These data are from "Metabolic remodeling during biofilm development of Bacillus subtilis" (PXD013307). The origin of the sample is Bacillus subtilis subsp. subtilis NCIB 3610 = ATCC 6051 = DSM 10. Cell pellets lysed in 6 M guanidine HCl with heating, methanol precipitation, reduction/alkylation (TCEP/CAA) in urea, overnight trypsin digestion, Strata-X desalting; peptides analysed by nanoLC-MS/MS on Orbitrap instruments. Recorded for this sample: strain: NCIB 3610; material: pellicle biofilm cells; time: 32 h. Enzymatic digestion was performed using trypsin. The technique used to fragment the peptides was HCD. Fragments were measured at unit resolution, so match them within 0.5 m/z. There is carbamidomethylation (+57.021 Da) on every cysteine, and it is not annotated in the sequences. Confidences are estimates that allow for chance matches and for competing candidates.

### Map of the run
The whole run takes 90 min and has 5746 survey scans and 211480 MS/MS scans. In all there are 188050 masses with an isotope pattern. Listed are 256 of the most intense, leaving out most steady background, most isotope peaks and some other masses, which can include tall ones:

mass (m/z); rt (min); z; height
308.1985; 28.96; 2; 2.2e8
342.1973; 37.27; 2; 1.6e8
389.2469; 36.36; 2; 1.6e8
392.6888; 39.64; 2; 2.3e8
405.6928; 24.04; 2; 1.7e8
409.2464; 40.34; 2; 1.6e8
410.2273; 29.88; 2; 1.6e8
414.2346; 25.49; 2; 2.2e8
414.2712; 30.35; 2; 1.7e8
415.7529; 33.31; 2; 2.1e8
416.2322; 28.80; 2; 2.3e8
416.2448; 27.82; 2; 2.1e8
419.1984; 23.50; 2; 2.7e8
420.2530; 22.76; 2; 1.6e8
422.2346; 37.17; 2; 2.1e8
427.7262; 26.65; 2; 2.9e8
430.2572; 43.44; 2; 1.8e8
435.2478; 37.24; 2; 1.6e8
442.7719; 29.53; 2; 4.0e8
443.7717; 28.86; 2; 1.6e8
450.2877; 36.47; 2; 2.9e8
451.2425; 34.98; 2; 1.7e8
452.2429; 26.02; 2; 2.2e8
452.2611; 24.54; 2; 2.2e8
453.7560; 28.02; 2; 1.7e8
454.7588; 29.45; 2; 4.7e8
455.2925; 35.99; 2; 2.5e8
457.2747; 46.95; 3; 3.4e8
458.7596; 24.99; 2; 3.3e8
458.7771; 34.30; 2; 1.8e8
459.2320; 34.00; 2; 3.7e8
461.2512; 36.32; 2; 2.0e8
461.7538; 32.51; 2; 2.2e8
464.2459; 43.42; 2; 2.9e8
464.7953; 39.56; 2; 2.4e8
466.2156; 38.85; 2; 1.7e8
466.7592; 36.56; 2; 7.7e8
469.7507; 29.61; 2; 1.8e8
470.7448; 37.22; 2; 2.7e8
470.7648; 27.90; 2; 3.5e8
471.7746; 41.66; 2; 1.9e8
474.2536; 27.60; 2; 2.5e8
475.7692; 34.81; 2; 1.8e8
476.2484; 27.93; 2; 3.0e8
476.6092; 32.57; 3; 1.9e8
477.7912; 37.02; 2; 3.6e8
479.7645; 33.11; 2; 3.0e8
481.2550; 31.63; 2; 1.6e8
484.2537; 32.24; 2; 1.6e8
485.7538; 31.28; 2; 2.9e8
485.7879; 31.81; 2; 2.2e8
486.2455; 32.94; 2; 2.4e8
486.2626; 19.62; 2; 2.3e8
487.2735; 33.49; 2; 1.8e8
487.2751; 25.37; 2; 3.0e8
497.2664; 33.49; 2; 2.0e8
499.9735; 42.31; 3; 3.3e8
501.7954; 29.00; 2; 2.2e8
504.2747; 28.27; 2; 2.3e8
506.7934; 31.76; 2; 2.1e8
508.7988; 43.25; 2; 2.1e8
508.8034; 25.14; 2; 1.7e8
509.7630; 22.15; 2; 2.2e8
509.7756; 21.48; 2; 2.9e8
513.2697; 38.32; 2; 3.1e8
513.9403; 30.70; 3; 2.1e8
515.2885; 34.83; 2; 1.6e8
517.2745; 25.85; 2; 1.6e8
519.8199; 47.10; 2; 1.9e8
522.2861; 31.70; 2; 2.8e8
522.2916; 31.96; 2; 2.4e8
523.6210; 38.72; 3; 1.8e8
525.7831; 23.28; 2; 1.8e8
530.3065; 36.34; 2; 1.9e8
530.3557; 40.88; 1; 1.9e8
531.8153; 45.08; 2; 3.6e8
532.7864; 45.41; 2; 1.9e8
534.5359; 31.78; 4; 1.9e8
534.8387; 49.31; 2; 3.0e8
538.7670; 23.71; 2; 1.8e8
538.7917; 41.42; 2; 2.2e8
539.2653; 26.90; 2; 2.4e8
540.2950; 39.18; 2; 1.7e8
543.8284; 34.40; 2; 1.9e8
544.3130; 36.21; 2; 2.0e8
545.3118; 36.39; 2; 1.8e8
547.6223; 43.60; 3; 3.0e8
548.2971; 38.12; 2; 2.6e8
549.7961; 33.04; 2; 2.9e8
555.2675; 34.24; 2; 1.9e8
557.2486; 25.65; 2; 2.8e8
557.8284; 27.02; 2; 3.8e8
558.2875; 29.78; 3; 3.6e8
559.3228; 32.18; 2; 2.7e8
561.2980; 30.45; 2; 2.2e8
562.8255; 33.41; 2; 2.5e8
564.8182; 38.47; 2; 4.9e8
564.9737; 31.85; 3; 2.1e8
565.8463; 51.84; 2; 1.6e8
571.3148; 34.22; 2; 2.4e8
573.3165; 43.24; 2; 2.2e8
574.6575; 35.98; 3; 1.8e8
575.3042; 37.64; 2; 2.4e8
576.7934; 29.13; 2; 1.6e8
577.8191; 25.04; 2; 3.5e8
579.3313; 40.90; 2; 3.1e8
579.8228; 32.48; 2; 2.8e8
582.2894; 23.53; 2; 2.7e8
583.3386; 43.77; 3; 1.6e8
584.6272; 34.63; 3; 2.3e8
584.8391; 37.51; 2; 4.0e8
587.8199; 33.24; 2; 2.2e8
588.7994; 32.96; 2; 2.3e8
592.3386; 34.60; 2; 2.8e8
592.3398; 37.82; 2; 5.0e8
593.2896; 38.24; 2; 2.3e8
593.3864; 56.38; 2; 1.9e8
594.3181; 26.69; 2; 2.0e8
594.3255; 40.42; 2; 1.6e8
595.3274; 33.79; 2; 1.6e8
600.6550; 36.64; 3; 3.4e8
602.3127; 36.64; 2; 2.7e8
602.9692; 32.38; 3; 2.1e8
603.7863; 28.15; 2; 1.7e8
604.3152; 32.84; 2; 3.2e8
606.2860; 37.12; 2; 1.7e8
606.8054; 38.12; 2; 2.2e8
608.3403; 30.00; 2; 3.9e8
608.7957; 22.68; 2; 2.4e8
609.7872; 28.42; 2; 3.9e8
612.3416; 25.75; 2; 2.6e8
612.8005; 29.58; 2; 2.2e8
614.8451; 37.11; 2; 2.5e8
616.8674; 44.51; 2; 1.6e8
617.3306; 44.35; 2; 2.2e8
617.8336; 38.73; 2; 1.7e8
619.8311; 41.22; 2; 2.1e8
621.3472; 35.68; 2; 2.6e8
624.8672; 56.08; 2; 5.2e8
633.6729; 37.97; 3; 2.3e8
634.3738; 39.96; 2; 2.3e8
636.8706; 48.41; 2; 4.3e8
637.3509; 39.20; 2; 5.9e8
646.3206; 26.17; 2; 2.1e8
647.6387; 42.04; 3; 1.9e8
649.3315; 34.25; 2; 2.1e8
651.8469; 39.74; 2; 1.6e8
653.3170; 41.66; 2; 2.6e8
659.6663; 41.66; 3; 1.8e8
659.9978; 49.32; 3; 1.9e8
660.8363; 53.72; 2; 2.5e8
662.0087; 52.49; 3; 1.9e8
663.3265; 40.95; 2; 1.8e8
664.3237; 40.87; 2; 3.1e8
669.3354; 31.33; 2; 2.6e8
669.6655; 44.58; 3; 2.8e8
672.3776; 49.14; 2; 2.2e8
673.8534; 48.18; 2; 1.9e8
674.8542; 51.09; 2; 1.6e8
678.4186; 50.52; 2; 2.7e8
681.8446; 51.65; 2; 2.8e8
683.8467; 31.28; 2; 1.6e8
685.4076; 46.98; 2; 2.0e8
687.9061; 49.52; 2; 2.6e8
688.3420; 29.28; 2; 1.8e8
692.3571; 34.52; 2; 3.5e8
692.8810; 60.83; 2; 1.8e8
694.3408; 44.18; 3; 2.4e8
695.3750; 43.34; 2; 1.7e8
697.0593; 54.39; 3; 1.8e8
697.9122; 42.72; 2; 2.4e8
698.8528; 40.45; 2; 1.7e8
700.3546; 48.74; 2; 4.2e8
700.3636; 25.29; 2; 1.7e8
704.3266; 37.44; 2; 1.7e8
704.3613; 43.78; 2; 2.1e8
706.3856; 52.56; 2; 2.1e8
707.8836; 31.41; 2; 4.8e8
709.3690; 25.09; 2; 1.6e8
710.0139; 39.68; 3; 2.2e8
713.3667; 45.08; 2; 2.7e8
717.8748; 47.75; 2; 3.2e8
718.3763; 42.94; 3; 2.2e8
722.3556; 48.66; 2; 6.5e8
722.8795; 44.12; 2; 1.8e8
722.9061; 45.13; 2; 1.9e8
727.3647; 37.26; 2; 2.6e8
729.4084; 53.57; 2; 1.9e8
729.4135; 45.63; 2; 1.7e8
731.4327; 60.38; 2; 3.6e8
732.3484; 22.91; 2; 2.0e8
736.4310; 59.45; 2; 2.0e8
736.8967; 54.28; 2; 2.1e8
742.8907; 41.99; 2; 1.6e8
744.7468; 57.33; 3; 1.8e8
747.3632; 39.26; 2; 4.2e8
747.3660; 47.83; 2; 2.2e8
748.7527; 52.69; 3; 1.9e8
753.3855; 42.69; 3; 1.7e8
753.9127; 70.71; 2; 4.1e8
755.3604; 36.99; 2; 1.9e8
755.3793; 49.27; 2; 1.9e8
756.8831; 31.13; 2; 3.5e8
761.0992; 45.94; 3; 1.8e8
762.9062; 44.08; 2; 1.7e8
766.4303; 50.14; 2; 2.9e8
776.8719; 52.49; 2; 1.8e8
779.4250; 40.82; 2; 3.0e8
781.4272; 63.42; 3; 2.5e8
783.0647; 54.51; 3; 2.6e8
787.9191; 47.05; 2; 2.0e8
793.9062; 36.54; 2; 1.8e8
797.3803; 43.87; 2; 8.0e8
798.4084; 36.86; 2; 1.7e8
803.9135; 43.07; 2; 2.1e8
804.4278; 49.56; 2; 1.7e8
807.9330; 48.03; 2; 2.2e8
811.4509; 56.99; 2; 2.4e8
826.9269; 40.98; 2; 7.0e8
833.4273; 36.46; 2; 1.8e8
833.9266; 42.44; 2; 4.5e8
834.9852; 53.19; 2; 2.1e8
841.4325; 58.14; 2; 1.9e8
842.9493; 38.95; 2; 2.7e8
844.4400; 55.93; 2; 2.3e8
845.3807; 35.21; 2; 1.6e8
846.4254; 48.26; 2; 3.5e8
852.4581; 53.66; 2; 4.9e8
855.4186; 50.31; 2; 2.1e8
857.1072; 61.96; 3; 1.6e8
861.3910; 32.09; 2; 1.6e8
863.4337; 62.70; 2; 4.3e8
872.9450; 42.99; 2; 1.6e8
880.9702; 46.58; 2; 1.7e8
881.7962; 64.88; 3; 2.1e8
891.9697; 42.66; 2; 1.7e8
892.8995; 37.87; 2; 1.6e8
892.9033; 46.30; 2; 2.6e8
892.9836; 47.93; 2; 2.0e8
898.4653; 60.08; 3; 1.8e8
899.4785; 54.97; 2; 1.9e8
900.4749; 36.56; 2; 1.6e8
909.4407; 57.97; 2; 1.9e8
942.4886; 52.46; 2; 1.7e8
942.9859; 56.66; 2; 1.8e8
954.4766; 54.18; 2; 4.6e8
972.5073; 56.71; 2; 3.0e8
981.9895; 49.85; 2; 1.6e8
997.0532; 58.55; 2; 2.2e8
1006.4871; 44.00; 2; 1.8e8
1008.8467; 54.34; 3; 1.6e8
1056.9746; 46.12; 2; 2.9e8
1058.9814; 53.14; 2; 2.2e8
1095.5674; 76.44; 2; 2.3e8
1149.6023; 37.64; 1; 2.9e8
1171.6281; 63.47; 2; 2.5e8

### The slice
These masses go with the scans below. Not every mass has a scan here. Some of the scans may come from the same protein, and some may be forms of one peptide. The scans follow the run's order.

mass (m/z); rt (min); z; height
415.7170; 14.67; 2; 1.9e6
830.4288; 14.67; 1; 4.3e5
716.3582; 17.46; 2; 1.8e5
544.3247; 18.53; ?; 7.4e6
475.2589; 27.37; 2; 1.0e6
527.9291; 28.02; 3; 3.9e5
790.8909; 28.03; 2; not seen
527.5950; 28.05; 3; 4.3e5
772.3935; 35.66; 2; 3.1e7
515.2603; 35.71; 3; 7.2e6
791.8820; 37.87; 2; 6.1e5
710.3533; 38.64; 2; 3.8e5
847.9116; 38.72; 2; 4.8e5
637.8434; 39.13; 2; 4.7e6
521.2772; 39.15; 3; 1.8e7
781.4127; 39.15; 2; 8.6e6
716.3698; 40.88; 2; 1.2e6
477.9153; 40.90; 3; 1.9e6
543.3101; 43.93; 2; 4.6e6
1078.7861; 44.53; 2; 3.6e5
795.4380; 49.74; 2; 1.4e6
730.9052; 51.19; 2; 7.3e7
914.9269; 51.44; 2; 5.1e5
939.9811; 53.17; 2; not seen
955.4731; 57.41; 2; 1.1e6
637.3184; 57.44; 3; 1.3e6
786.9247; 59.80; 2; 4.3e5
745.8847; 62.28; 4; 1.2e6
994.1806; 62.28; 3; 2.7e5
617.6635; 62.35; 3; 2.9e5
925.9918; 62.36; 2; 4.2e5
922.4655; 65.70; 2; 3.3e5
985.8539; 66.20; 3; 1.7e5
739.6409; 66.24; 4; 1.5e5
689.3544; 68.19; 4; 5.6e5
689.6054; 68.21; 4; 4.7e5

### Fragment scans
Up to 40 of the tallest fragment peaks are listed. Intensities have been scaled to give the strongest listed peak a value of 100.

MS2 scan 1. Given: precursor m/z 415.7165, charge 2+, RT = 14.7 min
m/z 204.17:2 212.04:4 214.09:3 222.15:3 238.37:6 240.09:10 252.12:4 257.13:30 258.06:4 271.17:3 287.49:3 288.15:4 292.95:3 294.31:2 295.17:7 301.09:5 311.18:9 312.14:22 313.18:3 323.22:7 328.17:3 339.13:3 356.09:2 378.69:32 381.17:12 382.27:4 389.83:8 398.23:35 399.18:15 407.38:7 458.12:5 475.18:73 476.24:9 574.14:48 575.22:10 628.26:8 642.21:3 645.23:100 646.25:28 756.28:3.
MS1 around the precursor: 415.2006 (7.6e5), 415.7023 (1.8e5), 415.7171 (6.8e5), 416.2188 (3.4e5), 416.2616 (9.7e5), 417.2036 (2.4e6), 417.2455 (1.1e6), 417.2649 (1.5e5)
Annotated peaks:
312.14,y2 +HR
475.18,y3 +Y
574.14,y4 +V
645.23,y5 +A
323.22,y5²⁺
257.13,b3 +GQA
356.09,b4 +V
295.17,y2-NH3
458.12,y3-NH3
756.28,y6-NH3
240.09,b3-NH3
339.13,b4-NH3
328.17,a4
476.24,y3+i
575.22,y4+i
646.25,y5+i
Plausible peptides:
* GQAVYHR, probability 0.98

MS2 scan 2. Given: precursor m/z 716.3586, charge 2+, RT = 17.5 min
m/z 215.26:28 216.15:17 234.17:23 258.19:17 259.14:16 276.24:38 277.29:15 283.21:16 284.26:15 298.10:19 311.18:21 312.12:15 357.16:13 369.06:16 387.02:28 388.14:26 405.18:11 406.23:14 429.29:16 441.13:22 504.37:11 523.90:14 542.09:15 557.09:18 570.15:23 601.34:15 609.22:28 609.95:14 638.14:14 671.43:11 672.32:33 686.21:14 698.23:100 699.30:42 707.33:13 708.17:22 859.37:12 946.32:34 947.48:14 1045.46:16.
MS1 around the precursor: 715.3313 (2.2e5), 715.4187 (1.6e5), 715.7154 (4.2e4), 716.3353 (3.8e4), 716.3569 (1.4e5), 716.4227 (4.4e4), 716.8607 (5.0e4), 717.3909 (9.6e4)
Annotated peaks:
234.17,y2 +SK
859.37,y8
946.32,y9 +S
1045.46,y10 +V
609.22,y12²⁺ +TA
215.26,b2 +TI
298.10,b3-H2O
369.06,b4-H2O
387.02,b4 or y7²⁺
707.33,precursor-H2O²⁺
947.48,y9+i
Plausible peptides:
* TITAVSSQHSADSK, probability 0.90

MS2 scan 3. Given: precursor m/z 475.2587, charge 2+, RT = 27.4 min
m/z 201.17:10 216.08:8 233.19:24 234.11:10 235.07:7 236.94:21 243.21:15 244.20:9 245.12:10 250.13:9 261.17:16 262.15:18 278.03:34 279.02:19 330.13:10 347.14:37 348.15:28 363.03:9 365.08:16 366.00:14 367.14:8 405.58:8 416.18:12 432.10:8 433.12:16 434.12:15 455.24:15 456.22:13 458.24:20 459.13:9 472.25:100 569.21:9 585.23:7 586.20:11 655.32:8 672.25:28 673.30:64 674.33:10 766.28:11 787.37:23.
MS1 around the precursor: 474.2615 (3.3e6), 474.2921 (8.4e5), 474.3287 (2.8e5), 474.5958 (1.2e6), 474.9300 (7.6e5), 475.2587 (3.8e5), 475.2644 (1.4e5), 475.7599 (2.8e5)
Annotated peaks:
262.15,y2 +SR
472.25,y4 +PI
585.23,y5 +I
672.25,y6 +S
278.03,b2 +YN
365.08,b3 +S
455.24,y4-NH3
655.32,y6-NH3
347.14,b3-H2O
250.13,a2
Plausible peptides:
* YNSIPISR, probability 0.95

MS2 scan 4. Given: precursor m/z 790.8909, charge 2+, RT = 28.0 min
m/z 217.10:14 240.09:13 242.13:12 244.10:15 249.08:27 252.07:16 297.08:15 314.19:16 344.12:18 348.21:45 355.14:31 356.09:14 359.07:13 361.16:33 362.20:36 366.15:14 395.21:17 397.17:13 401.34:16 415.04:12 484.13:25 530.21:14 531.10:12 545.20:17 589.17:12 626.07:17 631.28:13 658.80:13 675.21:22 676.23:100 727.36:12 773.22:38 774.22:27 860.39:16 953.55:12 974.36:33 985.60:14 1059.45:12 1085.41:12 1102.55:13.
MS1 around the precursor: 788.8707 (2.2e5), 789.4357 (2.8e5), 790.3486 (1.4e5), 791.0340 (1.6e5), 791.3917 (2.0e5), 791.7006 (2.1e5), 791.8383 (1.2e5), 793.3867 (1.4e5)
Annotated peaks:
355.14,y3 +HAK
484.13,y4 +E
631.28,y5 +F
860.39,y8 +GTA
974.36,y9 +N
1102.55,y10 +Q
366.15,b3 +TTY
1085.41,y10-NH3
348.21,b3-H2O
589.17,b5-H2O
Plausible peptides:
* TTYLQNGTAFEHAK, probability 0.99

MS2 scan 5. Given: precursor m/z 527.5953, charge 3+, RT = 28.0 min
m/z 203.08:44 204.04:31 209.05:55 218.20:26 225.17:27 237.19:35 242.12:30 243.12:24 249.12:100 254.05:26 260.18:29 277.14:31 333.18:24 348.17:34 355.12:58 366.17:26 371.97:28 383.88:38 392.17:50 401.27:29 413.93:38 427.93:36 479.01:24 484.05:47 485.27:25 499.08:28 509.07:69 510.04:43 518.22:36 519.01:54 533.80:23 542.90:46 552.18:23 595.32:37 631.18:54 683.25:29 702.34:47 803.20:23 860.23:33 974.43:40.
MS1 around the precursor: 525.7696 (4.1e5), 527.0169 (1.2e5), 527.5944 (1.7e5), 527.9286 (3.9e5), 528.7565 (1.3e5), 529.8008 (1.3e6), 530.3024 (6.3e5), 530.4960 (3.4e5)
Same neutral mass as scan 4, at another charge and at about the same time. Shared peaks include scan 4's b3, y3, y4, y5, y8 and y9.
Annotated peaks:
218.20,y2 +AK
355.12,y3 +H
484.05,y4 +E
631.18,y5 +F
702.34,y6 +A
803.20,y7 +T
860.23,y8 +G
974.43,y9 +N
552.18,y10²⁺ +Q
203.08,b2 +TT
366.17,b3 +Y
Plausible peptides:
* TTYLQNGTAFEHAK, probability 0.99

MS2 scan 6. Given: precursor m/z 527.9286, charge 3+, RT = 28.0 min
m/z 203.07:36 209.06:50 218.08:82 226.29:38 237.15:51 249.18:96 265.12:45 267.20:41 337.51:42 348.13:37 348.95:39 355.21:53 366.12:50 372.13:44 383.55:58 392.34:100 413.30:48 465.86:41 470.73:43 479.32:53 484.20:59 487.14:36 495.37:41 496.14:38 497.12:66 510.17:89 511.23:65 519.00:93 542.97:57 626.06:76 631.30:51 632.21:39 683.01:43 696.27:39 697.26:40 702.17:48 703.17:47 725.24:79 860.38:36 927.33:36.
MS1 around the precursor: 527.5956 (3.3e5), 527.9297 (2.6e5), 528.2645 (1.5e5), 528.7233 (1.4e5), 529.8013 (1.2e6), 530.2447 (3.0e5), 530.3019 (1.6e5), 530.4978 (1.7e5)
Annotated peaks:
218.08,y2 +AK
355.21,y3 +H
484.20,y4 +E
631.30,y5 +F
702.17,y6 +A
860.38,y8 +GT
203.07,b2 +TT
366.12,b3 +Y
348.13,b3-H2O
Plausible peptides:
* TTYLQNGTAFEHAK picked at isotope +1, probability 0.80
* TTYLQN(+0.98)GTAFEHAK, probability 0.20
The 1 Da shift has two readings: isotope or deamidation.

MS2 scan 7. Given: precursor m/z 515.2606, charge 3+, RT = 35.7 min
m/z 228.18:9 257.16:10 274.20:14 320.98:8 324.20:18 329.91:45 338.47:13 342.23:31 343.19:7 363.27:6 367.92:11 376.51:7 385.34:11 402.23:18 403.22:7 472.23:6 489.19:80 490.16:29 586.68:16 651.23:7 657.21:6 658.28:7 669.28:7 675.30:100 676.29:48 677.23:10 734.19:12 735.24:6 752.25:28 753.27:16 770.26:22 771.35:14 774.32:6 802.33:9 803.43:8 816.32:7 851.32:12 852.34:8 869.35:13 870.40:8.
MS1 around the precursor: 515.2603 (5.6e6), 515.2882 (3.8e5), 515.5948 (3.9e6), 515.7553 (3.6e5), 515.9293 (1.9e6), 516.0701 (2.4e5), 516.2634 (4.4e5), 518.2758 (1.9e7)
Annotated peaks:
274.20,y2 +VR
402.23,y3 +Q
489.19,y4 +S
675.30,y5 +W
774.32,y6 +V
342.23,b3 +GFH
669.28,b6 +PET
770.26,b7 +T
869.35,b8 +V
257.16,y2-NH3
472.23,y4-NH3
657.21,y5-H2O
658.28,y5-NH3
651.23,b6-H2O
752.25,b7-H2O
851.32,b8-H2O
403.22,y3+i
490.16,y4+i
676.29,y5+i
753.27,b7-H2O+i
771.35,b7+i
852.34,b8-H2O+i
870.40,b8+i
Plausible peptides:
* GFHPETTVWSQVR, probability 0.99

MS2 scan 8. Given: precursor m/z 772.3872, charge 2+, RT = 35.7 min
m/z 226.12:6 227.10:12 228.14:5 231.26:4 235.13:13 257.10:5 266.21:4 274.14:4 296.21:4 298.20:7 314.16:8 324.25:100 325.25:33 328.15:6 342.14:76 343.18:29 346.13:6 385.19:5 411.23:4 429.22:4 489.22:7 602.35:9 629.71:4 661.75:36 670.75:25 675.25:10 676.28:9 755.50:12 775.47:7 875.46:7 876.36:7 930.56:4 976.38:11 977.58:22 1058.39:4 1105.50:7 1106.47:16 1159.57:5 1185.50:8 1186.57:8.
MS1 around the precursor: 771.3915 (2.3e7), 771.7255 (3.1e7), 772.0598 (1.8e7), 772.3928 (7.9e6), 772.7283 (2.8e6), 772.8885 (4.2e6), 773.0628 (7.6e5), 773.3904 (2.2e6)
The same neutral mass as scan 7, at another charge and at about the same time. Recurring here: that scan's b3, y2, y4 and y5.
Annotated peaks:
274.14,y2 +VR
489.22,y4 +SQ
675.25,y5 +W
875.46,y7 +TV
976.38,y8 +T
1105.50,y9 +E
670.75,y11²⁺ +HP
342.14,b3 +GFH
257.10,y2-NH3
385.19,y3-NH3
429.22,y7-H2O²⁺
1185.50,y10-NH3
314.16,a3
411.23,a4
Plausible peptides:
* GFHPETTVWSQVR, probability 0.99

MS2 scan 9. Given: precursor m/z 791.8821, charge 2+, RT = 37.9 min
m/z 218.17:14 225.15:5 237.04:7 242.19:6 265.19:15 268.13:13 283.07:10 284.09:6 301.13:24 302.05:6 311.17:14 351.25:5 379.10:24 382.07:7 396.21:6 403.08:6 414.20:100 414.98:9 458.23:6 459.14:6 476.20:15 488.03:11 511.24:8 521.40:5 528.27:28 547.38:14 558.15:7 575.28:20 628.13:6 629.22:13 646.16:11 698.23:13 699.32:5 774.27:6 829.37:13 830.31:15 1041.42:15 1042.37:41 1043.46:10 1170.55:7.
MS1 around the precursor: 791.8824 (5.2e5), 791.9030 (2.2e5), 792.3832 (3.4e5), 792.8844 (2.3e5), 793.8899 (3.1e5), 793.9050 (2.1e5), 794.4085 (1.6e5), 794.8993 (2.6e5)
Annotated peaks:
488.03,y4
698.23,y6 +PL
829.37,y7 +M
1041.42,y9 +PD
521.40,y9²⁺
301.13,b3 +NGE
414.20,b4 +L
283.07,b3-H2O
396.21,b4-H2O
699.32,y6+i
Plausible peptides:
* NGELQPDMPLPSER, probability 0.90

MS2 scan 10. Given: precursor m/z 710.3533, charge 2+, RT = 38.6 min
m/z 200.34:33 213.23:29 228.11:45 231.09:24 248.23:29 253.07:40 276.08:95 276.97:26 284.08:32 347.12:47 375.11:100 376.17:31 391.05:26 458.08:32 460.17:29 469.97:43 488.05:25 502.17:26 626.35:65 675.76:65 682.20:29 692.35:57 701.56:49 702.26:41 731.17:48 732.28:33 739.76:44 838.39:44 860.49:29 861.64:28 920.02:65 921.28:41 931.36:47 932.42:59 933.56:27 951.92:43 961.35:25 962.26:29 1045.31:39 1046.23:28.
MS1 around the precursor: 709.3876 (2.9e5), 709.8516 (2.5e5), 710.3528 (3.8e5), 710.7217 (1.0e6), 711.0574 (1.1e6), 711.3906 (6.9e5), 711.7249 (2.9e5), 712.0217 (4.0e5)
Annotated peaks: no ion series assigned
Plausible peptides: unassigned

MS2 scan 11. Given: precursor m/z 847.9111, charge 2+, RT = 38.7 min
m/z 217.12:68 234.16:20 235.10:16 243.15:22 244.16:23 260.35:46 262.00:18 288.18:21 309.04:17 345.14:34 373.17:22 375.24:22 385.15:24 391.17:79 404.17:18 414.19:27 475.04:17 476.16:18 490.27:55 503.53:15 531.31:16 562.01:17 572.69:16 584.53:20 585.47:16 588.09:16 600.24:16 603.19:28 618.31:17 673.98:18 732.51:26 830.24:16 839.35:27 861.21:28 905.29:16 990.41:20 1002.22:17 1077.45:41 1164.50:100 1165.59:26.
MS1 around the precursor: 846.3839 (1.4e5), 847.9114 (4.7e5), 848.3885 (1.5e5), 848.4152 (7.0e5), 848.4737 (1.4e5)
Annotated peaks:
260.35,y2 +IK
391.17,y3 +M
490.27,y4 +V
603.19,y5 +I
732.51,y6 +E
861.21,y7 +E
990.41,y8 +E
1077.45,y9 +S
1164.50,y10 +S
288.18,b3 +SVT
531.31,b5 +DQ
618.31,b6 +S
243.15,y2-NH3
373.17,y3-H2O
385.15,b4-H2O
600.24,b6-H2O
375.24,a4
1165.59,y10+i
Plausible peptides:
* SVTDQSSEEEIVMIK, probability 0.99

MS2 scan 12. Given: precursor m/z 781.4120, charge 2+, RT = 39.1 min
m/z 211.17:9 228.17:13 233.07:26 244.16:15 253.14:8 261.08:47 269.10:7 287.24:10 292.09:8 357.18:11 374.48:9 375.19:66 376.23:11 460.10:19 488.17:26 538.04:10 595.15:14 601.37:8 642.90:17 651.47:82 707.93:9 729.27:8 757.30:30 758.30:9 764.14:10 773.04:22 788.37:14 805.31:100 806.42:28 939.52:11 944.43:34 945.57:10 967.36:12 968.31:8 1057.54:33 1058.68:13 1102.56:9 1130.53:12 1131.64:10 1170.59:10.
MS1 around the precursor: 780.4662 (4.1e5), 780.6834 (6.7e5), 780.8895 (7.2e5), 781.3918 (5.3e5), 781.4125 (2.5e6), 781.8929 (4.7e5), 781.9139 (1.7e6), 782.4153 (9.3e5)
Annotated peaks:
595.15,y4
805.31,y6 +PI
538.04,y8²⁺ +LR
651.47,y10²⁺ +NL
261.08,b2 +ME
375.19,b3 +N
488.17,b4 +L
601.37,b5 +L
757.30,b6 +R
967.36,b8 +PI
1130.53,b9 +Y
788.37,y6-NH3
944.43,y7-NH3
1057.54,y8-NH3
1170.59,y9-NH3
357.18,b3-H2O
233.07,a2
460.10,a4
1102.56,a9
376.23,b3+i
758.30,b6+i
806.42,y6+i
945.57,y7-NH3+i
968.31,b8+i
1058.68,y8-NH3+i
1131.64,b9+i
Plausible peptides:
* MENLLRPIYQER, probability 0.99

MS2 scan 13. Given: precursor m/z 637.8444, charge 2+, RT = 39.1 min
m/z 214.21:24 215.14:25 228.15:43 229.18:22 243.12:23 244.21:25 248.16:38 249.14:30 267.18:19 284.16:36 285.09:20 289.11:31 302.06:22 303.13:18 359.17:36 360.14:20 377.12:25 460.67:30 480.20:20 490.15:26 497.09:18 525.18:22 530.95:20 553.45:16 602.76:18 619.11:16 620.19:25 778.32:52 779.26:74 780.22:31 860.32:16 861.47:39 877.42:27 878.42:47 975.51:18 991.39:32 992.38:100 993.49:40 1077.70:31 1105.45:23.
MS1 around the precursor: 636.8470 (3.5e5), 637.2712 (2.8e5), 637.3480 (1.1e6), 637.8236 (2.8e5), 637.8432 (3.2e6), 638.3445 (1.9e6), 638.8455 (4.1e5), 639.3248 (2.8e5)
Annotated peaks:
248.16,y2 +TK
377.12,y3 +E
490.15,y4 +I
778.32,y6 +CQ
877.42,y7 +V
991.39,y8 +N
284.16,b3 +GLI
359.17,y3-H2O
860.32,y7-NH3
480.20,b5-NH3
Plausible peptides:
* GLINVCQIETK, probability 0.99

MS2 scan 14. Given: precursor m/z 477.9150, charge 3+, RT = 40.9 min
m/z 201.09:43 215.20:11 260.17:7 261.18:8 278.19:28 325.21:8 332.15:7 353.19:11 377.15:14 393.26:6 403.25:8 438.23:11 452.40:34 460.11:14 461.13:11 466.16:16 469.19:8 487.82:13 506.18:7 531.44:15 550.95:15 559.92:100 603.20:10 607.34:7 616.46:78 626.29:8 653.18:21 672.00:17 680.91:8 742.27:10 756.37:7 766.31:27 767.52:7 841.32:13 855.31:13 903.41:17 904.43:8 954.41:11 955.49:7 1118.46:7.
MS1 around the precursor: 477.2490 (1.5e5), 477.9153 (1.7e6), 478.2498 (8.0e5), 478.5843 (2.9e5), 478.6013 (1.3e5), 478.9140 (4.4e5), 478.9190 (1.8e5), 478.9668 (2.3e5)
Annotated peaks:
278.19,y2 +MK
377.15,y3 +V
506.18,y4 +E
653.18,y5 +F
766.31,y6 +L
903.41,y7 +H
452.40,y7²⁺
487.82,y8²⁺ +A
531.44,y9²⁺ +S
1118.46,y10 +G
559.92,y10²⁺
616.46,y11²⁺ +I
680.91,y12²⁺ +E
201.09,b2 +AE
260.17,y2-H2O
261.18,y2-NH3
550.95,y10-H2O²⁺
607.34,y11-H2O²⁺
672.00,y12-H2O²⁺
353.19,b4-H2O
904.43,y7+i
Plausible peptides:
* AEIGSAHLFEVMK, probability 0.99

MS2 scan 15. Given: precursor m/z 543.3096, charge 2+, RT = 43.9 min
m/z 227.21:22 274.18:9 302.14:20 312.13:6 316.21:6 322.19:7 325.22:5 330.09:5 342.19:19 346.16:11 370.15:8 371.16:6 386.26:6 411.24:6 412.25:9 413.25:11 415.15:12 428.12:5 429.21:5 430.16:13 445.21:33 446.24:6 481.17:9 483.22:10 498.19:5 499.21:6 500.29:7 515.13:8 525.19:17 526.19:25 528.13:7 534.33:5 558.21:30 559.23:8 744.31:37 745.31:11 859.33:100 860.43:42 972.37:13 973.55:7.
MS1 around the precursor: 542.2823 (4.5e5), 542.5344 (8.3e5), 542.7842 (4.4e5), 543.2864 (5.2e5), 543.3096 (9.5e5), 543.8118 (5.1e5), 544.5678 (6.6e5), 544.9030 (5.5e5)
Annotated peaks:
346.16,y3 +NGR
445.21,y4 +V
558.21,y5 +I
744.31,y6 +W
859.33,y7 +D
430.16,y7²⁺
972.37,y8 +I
227.21,b2 +II
342.19,b3 +D
528.13,b4 +W
428.12,y4-NH3
500.29,a4
534.33,precursor-H2O²⁺
446.24,y4+i
559.23,y5+i
745.31,y6+i
860.43,y7+i
973.55,y8+i
Plausible peptides:
* IIDWIVNGR, probability 0.99

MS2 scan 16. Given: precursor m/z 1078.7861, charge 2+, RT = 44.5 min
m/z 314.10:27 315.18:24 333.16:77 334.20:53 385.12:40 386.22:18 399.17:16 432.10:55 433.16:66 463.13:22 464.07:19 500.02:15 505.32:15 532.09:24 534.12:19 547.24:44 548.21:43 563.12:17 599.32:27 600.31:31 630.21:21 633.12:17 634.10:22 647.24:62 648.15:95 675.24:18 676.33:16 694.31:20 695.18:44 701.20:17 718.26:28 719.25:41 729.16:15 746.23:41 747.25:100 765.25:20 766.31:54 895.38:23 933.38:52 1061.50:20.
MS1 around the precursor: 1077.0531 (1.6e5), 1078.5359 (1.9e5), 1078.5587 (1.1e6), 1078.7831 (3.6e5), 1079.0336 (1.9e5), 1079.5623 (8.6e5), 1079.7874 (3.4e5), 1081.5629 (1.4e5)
Annotated peaks: no ion series assigned
Plausible peptides: no confident match

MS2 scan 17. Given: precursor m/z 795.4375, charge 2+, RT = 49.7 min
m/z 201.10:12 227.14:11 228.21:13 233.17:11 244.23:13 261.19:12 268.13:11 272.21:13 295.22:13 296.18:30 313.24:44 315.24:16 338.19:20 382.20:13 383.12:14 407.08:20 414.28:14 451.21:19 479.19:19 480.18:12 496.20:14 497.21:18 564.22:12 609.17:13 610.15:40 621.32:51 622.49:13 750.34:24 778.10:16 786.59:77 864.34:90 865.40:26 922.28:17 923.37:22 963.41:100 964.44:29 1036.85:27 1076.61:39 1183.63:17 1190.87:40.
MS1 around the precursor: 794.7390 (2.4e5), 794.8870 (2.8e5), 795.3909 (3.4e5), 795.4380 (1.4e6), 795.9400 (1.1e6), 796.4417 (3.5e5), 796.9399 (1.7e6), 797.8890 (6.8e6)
Annotated peaks:
338.19,y2 +YR
451.21,y3 +L
564.22,y4 +L
621.32,y5 +G
750.34,y6 +E
864.34,y7 +N
963.41,y8 +V
1076.61,y9 +L
1190.87,y10 +N
313.24,b3 +QAL
295.22,b3-H2O
296.18,b3-NH3
382.20,b4-H2O
383.12,b4-NH3
496.20,b5-H2O
497.21,b5-NH3
609.17,b6-H2O
610.15,b6-NH3
786.59,precursor-H2O²⁺
622.49,y5+i
865.40,y7+i
964.44,y8+i
Plausible peptides:
* QALSNLVNEGLLYR, probability 0.99

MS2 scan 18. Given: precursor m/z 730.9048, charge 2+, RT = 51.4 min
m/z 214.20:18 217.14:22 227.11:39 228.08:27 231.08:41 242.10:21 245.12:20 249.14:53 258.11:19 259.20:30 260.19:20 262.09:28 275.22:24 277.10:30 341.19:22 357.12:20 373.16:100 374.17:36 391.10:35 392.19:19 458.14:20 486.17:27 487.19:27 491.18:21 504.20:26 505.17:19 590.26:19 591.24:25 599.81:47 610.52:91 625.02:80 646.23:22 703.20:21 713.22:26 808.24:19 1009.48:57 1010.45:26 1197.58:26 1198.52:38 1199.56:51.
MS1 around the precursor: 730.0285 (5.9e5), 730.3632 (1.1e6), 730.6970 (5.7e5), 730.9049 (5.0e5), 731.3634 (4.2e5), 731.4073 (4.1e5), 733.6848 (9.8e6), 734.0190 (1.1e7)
Annotated peaks: no ion series assigned
Plausible peptides: no confident match

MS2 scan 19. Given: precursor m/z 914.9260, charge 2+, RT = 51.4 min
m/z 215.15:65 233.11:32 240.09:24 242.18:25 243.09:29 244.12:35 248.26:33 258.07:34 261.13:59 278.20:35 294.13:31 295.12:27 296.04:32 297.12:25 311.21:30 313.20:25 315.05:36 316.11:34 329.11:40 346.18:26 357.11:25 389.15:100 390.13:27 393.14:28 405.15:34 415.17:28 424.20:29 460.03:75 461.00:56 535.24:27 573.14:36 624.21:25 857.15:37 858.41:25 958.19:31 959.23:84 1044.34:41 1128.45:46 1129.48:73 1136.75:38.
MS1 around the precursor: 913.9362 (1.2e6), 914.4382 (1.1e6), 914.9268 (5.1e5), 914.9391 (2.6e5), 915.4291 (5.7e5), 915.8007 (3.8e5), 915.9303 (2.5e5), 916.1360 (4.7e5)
Annotated peaks:
278.20,y2 +MK
393.14,y3 +D
857.15,y7
958.19,y8 +T
1128.45,y10 +GL
261.13,b2 +ME
389.15,b3 +Q
460.03,b4 +A
573.14,b5 +L
243.09,b2-H2O
233.11,a2
390.13,b3+i
Plausible peptides:
* MEQALQGLTSFTEDMK, probability 0.99

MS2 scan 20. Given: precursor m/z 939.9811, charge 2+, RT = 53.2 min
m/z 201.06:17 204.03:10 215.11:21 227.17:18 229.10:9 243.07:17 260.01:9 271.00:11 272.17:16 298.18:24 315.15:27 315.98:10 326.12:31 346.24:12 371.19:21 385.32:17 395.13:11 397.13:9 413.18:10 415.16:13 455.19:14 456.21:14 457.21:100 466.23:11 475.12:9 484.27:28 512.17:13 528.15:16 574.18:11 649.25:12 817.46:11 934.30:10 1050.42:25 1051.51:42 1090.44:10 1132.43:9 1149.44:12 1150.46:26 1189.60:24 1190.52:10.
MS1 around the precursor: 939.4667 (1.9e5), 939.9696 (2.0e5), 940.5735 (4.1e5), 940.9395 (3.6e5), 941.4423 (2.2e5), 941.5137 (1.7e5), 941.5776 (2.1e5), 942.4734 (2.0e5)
Annotated peaks:
260.01,y2 +LK
512.17,y4 +HD
649.25,y5 +H
1132.43,y9
1189.60,y10 +G
229.10,b2 +DI
415.16,b3 +W
243.07,y2-NH3
397.13,b3-H2O
201.06,a2
1190.52,y10+i
Plausible peptides:
* DIWQFGELLQHHDLK, probability 0.90

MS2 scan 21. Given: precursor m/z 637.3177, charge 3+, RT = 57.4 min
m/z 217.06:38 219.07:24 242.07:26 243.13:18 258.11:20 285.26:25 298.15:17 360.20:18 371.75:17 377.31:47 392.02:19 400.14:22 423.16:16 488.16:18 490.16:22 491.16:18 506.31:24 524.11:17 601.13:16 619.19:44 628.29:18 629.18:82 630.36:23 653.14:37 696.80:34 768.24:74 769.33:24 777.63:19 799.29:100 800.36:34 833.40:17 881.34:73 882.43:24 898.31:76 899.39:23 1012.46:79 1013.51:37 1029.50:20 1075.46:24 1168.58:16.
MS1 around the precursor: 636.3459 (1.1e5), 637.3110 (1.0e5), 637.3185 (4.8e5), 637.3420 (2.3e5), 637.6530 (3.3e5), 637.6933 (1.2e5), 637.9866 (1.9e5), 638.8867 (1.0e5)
Annotated peaks:
377.31,y3 +TEK
490.16,y4 +L
653.14,y5 +Y
768.24,y6 +D
881.34,y7 +L
1012.46,y8 +M
1168.58,y10 +GV
371.75,b6²⁺
799.29,b7 +G
400.14,b7²⁺
898.31,b8 +V
1029.50,b9 +M
506.31,b9-H2O²⁺
258.11,y2-H2O or b4²⁺
629.18,b5 or b11²⁺
769.33,y6+i
800.36,b7+i
899.39,b8+i
1013.51,y8+i
Plausible peptides:
* HFTQDLGVMLDYLTEK, probability 0.99

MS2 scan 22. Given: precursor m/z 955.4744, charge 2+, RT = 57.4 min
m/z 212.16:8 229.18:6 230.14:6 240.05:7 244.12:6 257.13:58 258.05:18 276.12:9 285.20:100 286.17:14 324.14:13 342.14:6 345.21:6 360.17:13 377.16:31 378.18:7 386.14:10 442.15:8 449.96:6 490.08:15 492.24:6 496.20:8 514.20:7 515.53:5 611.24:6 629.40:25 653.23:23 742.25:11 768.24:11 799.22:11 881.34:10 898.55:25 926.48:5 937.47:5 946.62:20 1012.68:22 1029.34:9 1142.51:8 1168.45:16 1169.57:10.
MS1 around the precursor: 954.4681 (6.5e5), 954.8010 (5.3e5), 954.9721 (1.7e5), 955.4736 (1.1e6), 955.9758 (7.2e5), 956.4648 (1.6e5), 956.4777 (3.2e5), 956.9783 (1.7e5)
Same neutral mass as scan 21, in a different charge state and at about the same time. Shared peaks include that scan's b8, b9, y3, y4, y5, y6, y7 and y10.
Annotated peaks:
276.12,y2 +EK
377.16,y3 +T
490.08,y4 +L
653.23,y5 +Y
768.24,y6 +D
881.34,y7 +L
1168.45,y10 +GVM
285.20,b2 +HF
386.14,b3 +T
514.20,b4 +Q
742.25,b6 +DL
799.22,b7 +G
898.55,b8 +V
1029.34,b9 +M
1142.51,b10 +L
360.17,y3-NH3
496.20,b4-H2O
611.24,b5-H2O
257.13,a2
629.40,b5 or b11²⁺
946.62,precursor-H2O²⁺
378.18,y3+i
1169.57,y10+i
Plausible peptides:
* HFTQDLGVMLDYLTEK, probability 0.99

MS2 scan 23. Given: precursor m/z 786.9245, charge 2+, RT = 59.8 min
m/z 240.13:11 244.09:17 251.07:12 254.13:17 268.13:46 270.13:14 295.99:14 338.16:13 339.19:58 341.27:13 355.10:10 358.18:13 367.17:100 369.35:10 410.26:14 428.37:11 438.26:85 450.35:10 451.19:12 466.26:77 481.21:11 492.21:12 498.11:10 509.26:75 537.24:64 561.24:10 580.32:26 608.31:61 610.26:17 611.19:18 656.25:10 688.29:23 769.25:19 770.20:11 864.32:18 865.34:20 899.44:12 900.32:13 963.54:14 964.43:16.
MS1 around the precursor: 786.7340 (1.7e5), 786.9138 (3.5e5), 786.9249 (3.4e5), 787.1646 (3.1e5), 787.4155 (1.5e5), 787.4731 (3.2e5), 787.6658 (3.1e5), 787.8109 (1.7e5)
Compared with scan 17, this peptide measures about 17.03 Da lighter. Shared peaks include that scan's y2, y3, y7 and y8. Shifted by that mass: that scan's b3 to 295.99.
Annotated peaks:
338.16,y2 +YR
451.19,y3 +L
864.32,y7
963.54,y8 +V
295.99,b3 +(-17.03)-QAL
610.26,b6 +SNL
268.13,a3
355.10,a4
Plausible peptides:
* (-17.03)-QALSNLVNEGLLYR, probability 0.90

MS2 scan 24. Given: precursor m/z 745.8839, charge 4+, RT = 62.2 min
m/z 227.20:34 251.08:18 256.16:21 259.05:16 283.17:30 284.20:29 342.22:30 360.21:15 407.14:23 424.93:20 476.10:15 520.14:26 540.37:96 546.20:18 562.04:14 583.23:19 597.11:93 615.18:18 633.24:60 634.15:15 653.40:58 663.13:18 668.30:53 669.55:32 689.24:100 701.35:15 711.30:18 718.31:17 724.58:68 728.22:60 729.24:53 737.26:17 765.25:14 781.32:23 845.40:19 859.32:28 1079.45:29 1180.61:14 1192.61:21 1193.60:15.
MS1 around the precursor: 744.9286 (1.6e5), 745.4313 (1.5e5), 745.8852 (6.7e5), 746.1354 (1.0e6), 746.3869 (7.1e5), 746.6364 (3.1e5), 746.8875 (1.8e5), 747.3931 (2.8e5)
Annotated peaks:
284.20,y2 +HK
668.30,y6
1079.45,y10
540.37,y10²⁺
1192.61,y11 +L
653.40,y12²⁺ +I
689.24,y13²⁺ +A
724.58,y14²⁺ +A
781.32,y15²⁺ +L
227.20,b2 +LI
342.22,b3 +D
633.24,b5 +YQ
845.40,y16²⁺ or y8-NH3
634.15,b5+i
1193.60,y11+i
Plausible peptides:
* LIDYQLIDSTEELAAILGCGHPSSIHK, probability 0.99

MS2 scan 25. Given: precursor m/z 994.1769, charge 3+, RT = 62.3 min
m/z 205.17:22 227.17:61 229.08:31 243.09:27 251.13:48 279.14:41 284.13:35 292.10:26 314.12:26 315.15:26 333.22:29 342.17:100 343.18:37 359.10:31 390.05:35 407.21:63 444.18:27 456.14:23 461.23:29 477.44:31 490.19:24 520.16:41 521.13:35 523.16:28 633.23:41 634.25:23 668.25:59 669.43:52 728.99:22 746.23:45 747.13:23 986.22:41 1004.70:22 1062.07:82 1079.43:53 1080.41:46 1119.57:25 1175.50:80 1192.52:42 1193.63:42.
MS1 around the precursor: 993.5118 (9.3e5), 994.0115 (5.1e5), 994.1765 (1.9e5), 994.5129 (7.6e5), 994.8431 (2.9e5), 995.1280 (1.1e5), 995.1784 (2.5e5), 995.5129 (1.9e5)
Same neutral mass as scan 24, in a different charge state and at about the same time. The peaks in common include scan 24's b2, b3, b5, y2, y6, y10 and y11.
Annotated peaks:
284.13,y2 +HK
243.09,y4²⁺ +SI
668.25,y6 +PS
1079.43,y10
1192.52,y11 +L
227.17,b2 +LI
342.17,b3 +D
633.23,b5 +YQ
314.12,a3
1080.41,y10+i
Plausible peptides:
* LIDYQLIDSTEELAAILGCGHPSSIHK, probability 0.90

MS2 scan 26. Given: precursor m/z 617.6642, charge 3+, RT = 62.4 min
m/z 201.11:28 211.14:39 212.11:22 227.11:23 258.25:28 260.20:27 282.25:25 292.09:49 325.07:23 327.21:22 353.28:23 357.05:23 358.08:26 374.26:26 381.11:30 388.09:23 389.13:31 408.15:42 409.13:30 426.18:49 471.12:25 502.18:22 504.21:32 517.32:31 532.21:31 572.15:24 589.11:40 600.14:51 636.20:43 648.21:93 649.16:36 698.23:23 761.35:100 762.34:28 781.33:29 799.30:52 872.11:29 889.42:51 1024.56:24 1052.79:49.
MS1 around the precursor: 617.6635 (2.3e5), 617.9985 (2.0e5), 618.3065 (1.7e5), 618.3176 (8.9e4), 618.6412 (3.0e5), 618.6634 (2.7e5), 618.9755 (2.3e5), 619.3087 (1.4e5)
Annotated peaks:
260.20,y2 +LK
388.09,y3 +Q
517.32,y4 +E
648.21,y5 +M
761.35,y6 +I
381.11,y6²⁺
889.42,y7 +Q
426.18,b4
636.20,b6 +PI
799.30,b7 +Y
408.15,b4-H2O
781.33,b7-H2O
649.16,y5+i
762.34,y6+i
Plausible peptides:
* QSPIPIYYQIMEQLK, probability 0.99

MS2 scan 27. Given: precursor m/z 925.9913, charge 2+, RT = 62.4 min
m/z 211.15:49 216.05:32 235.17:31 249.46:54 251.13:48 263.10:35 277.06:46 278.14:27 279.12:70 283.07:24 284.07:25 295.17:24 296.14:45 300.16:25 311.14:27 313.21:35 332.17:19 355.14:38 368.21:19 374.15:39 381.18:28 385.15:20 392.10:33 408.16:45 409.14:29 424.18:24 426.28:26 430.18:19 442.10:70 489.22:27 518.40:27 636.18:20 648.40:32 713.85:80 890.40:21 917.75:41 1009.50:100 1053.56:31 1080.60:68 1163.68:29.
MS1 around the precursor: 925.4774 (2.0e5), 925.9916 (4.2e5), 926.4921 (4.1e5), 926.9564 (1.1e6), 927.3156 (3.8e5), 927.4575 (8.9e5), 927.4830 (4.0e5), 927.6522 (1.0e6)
The same neutral mass as scan 26, at another charge and at about the same time. Shared peaks include scan 26's b4, b6 and y5.
Annotated peaks:
648.40,y5
713.85,y11²⁺
216.05,b2 +QS
313.21,b3 +P
426.28,b4 +I
636.18,b6 +PI
295.17,b3-H2O
296.14,b3-NH3
408.16,b4-H2O
Plausible peptides:
* QSPIPIYYQIMEQLK, probability 0.90

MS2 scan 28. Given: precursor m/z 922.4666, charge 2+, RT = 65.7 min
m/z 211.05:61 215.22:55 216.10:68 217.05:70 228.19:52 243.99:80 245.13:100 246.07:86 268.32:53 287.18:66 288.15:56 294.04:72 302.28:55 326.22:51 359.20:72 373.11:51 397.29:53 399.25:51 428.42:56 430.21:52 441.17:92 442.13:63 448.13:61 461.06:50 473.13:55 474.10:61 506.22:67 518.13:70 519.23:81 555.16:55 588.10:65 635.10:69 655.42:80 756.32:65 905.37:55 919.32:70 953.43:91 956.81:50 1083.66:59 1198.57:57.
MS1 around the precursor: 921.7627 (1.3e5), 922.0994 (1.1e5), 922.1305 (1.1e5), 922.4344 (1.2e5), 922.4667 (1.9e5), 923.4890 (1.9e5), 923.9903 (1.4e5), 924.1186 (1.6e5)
Annotated peaks: no ion series assigned
Plausible peptides: unidentified

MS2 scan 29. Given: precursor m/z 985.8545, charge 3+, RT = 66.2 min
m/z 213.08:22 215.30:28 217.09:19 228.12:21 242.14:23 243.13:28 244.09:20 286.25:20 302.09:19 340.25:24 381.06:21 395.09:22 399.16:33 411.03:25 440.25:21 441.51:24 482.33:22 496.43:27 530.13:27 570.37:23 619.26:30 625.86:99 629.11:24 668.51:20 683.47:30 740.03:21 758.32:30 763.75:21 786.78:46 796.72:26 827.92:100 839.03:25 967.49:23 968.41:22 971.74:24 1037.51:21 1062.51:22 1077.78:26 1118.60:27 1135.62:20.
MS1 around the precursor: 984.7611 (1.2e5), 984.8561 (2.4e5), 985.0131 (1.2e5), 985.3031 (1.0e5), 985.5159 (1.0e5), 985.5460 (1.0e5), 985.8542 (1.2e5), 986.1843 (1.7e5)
Annotated peaks:
619.26,y5
625.86,y10²⁺
796.72,y13²⁺ +LID
827.92,y20³⁺
213.08,b2 +VL
1037.51,b8
286.25,y2-H2O
1118.60,b9-H2O
786.78,b13-H2O²⁺
Plausible peptides:
* VLFDRNEYVVELIDRLNTFPFAER, probability 0.90

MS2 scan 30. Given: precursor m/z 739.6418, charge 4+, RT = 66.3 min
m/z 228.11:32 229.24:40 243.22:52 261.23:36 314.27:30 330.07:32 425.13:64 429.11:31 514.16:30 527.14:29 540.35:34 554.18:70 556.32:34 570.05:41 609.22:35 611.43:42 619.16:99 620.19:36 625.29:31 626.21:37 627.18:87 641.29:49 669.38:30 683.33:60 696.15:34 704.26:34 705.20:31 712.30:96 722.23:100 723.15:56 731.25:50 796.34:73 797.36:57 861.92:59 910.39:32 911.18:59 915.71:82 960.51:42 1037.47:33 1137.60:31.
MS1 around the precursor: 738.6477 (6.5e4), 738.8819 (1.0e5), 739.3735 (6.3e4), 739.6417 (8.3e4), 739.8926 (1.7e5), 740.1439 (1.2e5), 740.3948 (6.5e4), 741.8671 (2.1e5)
Annotated peaks:
619.16,y5
910.39,y15²⁺
960.51,y16²⁺ +V
1037.47,b8
796.34,y13²⁺ or b13²⁺
620.19,y5+i
Plausible peptides:
* VLFDRNEYVVELIDRLNTFPFAER, probability 0.90

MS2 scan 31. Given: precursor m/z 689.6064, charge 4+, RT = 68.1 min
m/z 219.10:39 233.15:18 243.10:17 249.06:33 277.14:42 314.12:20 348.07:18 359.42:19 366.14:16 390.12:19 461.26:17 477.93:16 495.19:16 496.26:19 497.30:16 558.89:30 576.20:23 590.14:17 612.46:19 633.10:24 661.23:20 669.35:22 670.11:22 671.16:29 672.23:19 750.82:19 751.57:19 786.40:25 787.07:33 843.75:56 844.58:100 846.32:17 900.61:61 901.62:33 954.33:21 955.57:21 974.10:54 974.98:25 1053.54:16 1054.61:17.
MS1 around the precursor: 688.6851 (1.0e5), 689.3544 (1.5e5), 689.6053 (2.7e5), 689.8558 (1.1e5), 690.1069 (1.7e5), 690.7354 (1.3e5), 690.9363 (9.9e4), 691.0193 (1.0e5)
Annotated peaks:
496.26,y4
249.06,y4²⁺
633.10,y5 +H
954.33,y8 +HAL
1053.54,y9 +V
612.46,y11²⁺ +AV
669.35,y12²⁺ +N
750.82,y13²⁺ +Y
786.40,y14²⁺ +A
843.75,y15²⁺ +D
900.61,y16²⁺ +L
974.10,y17²⁺ +F
846.32,y22³⁺
219.10,b2 +AF
366.14,b3 +F
495.19,b4 +E
348.07,b3-H2O
Plausible peptides:
* AFFEANQFLDAYNAVVHALHHLAR picked at isotope +1, probability 0.75
* AFFEADQFLDAYNAVVHALHHLAR, probability 0.15
The fragments do not clearly separate these candidates.

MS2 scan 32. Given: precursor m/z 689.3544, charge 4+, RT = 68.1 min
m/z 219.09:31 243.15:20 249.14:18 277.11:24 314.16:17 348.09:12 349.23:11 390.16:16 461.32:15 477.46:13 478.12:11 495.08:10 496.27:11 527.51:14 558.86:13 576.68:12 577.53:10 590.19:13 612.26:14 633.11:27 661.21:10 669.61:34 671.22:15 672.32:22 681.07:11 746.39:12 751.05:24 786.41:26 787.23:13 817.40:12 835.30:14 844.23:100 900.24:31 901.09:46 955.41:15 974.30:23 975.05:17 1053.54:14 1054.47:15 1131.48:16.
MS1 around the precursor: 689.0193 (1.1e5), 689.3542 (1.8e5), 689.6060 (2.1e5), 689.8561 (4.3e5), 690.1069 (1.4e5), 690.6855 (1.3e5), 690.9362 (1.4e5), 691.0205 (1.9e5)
Annotated peaks:
496.27,y4
633.11,y5 +H
746.39,y6 +L
817.40,y7 +A
1053.54,y9 +VH
527.51,y9²⁺
669.61,y12²⁺ +NAV
751.05,y13²⁺ +Y
786.41,y14²⁺ +A
844.23,y15²⁺ +D
900.24,y16²⁺ +L
974.30,y17²⁺ +F
219.09,b2 +AF
495.08,b4 +FE
955.41,b8
901.09,b16²⁺
348.09,b3-H2O
Plausible peptides:
* AFFEANQFLDAYNAVVHALHHLAR, probability 0.99

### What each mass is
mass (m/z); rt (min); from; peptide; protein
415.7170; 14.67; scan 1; GQAVYHR; ygxA
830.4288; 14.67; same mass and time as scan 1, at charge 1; GQAVYHR; ygxA
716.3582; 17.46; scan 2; TITAVSSQHSADSK; spoIIIAG
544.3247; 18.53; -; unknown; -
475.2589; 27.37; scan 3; YNSIPISR; nagR
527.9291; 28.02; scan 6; TTYLQNGTAFEHAK picked at isotope +1 (uncertain); nagR
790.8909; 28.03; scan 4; TTYLQNGTAFEHAK; nagR
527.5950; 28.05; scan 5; TTYLQNGTAFEHAK; nagR
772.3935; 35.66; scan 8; GFHPETTVWSQVR; ygxA
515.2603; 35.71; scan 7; GFHPETTVWSQVR; ygxA
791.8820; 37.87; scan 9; NGELQPDMPLPSER; nagR
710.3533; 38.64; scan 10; unknown; -
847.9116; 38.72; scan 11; SVTDQSSEEEIVMIK; spoIIIAG
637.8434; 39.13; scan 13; GLINVCQIETK; ygxA
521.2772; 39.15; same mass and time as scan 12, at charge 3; MENLLRPIYQER; ygxA
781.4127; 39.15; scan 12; MENLLRPIYQER; ygxA
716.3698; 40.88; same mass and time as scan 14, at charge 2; AEIGSAHLFEVMK; ygxA
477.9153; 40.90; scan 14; AEIGSAHLFEVMK; ygxA
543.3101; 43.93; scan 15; IIDWIVNGR; ygxA
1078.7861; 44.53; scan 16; unknown; -
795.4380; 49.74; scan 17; QALSNLVNEGLLYR; nagR
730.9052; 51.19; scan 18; unknown; -
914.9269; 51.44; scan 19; MEQALQGLTSFTEDMK; nagR
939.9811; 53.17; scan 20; DIWQFGELLQHHDLK; ygxA
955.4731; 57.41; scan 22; HFTQDLGVMLDYLTEK; ygxA
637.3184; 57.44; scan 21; HFTQDLGVMLDYLTEK; ygxA
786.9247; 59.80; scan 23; (-17.03)-QALSNLVNEGLLYR; nagR
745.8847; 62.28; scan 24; LIDYQLIDSTEELAAILGCGHPSSIHK; nagR
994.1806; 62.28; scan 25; LIDYQLIDSTEELAAILGCGHPSSIHK; nagR
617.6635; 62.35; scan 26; QSPIPIYYQIMEQLK; nagR
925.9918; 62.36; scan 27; QSPIPIYYQIMEQLK; nagR
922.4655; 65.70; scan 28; unknown; -
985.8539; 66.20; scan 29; VLFDRNEYVVELIDRLNTFPFAER; ygxA
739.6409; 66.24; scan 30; VLFDRNEYVVELIDRLNTFPFAER; ygxA
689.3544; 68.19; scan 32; AFFEANQFLDAYNAVVHALHHLAR; ygxA
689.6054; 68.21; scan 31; AFFEANQFLDAYNAVVHALHHLAR picked at isotope +1 (uncertain); ygxA, if the peptide is right

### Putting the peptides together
- Scans 1, 7, 8, 12, 13, 14, 15, 20, 21, 22, 29, 30 and 32: 10 peptides of Uncharacterized protein YgxA (ygxA, Q04385). These scans cover residues 1-12, 86-118, 138-161, 168-180, 219-231 and 234-282 of its 294 residues. Scan 31 may belong here too.
- Scans 2 and 11: 2 peptides of Stage III sporulation protein AG (spoIIIAG, P49784). These scans cover residues 61-74 and 153-167 of its 229 residues.
- Scans 3, 4, 5, 6, 9, 17, 19, 23, 24, 25, 26 and 27: 7 peptides of HTH-type transcriptional repressor NagR (nagR, O34817). These scans cover residues 6-20, 25-38, 53-66, 79-94, 104-130, 173-180 and 212-225 of its 243 residues.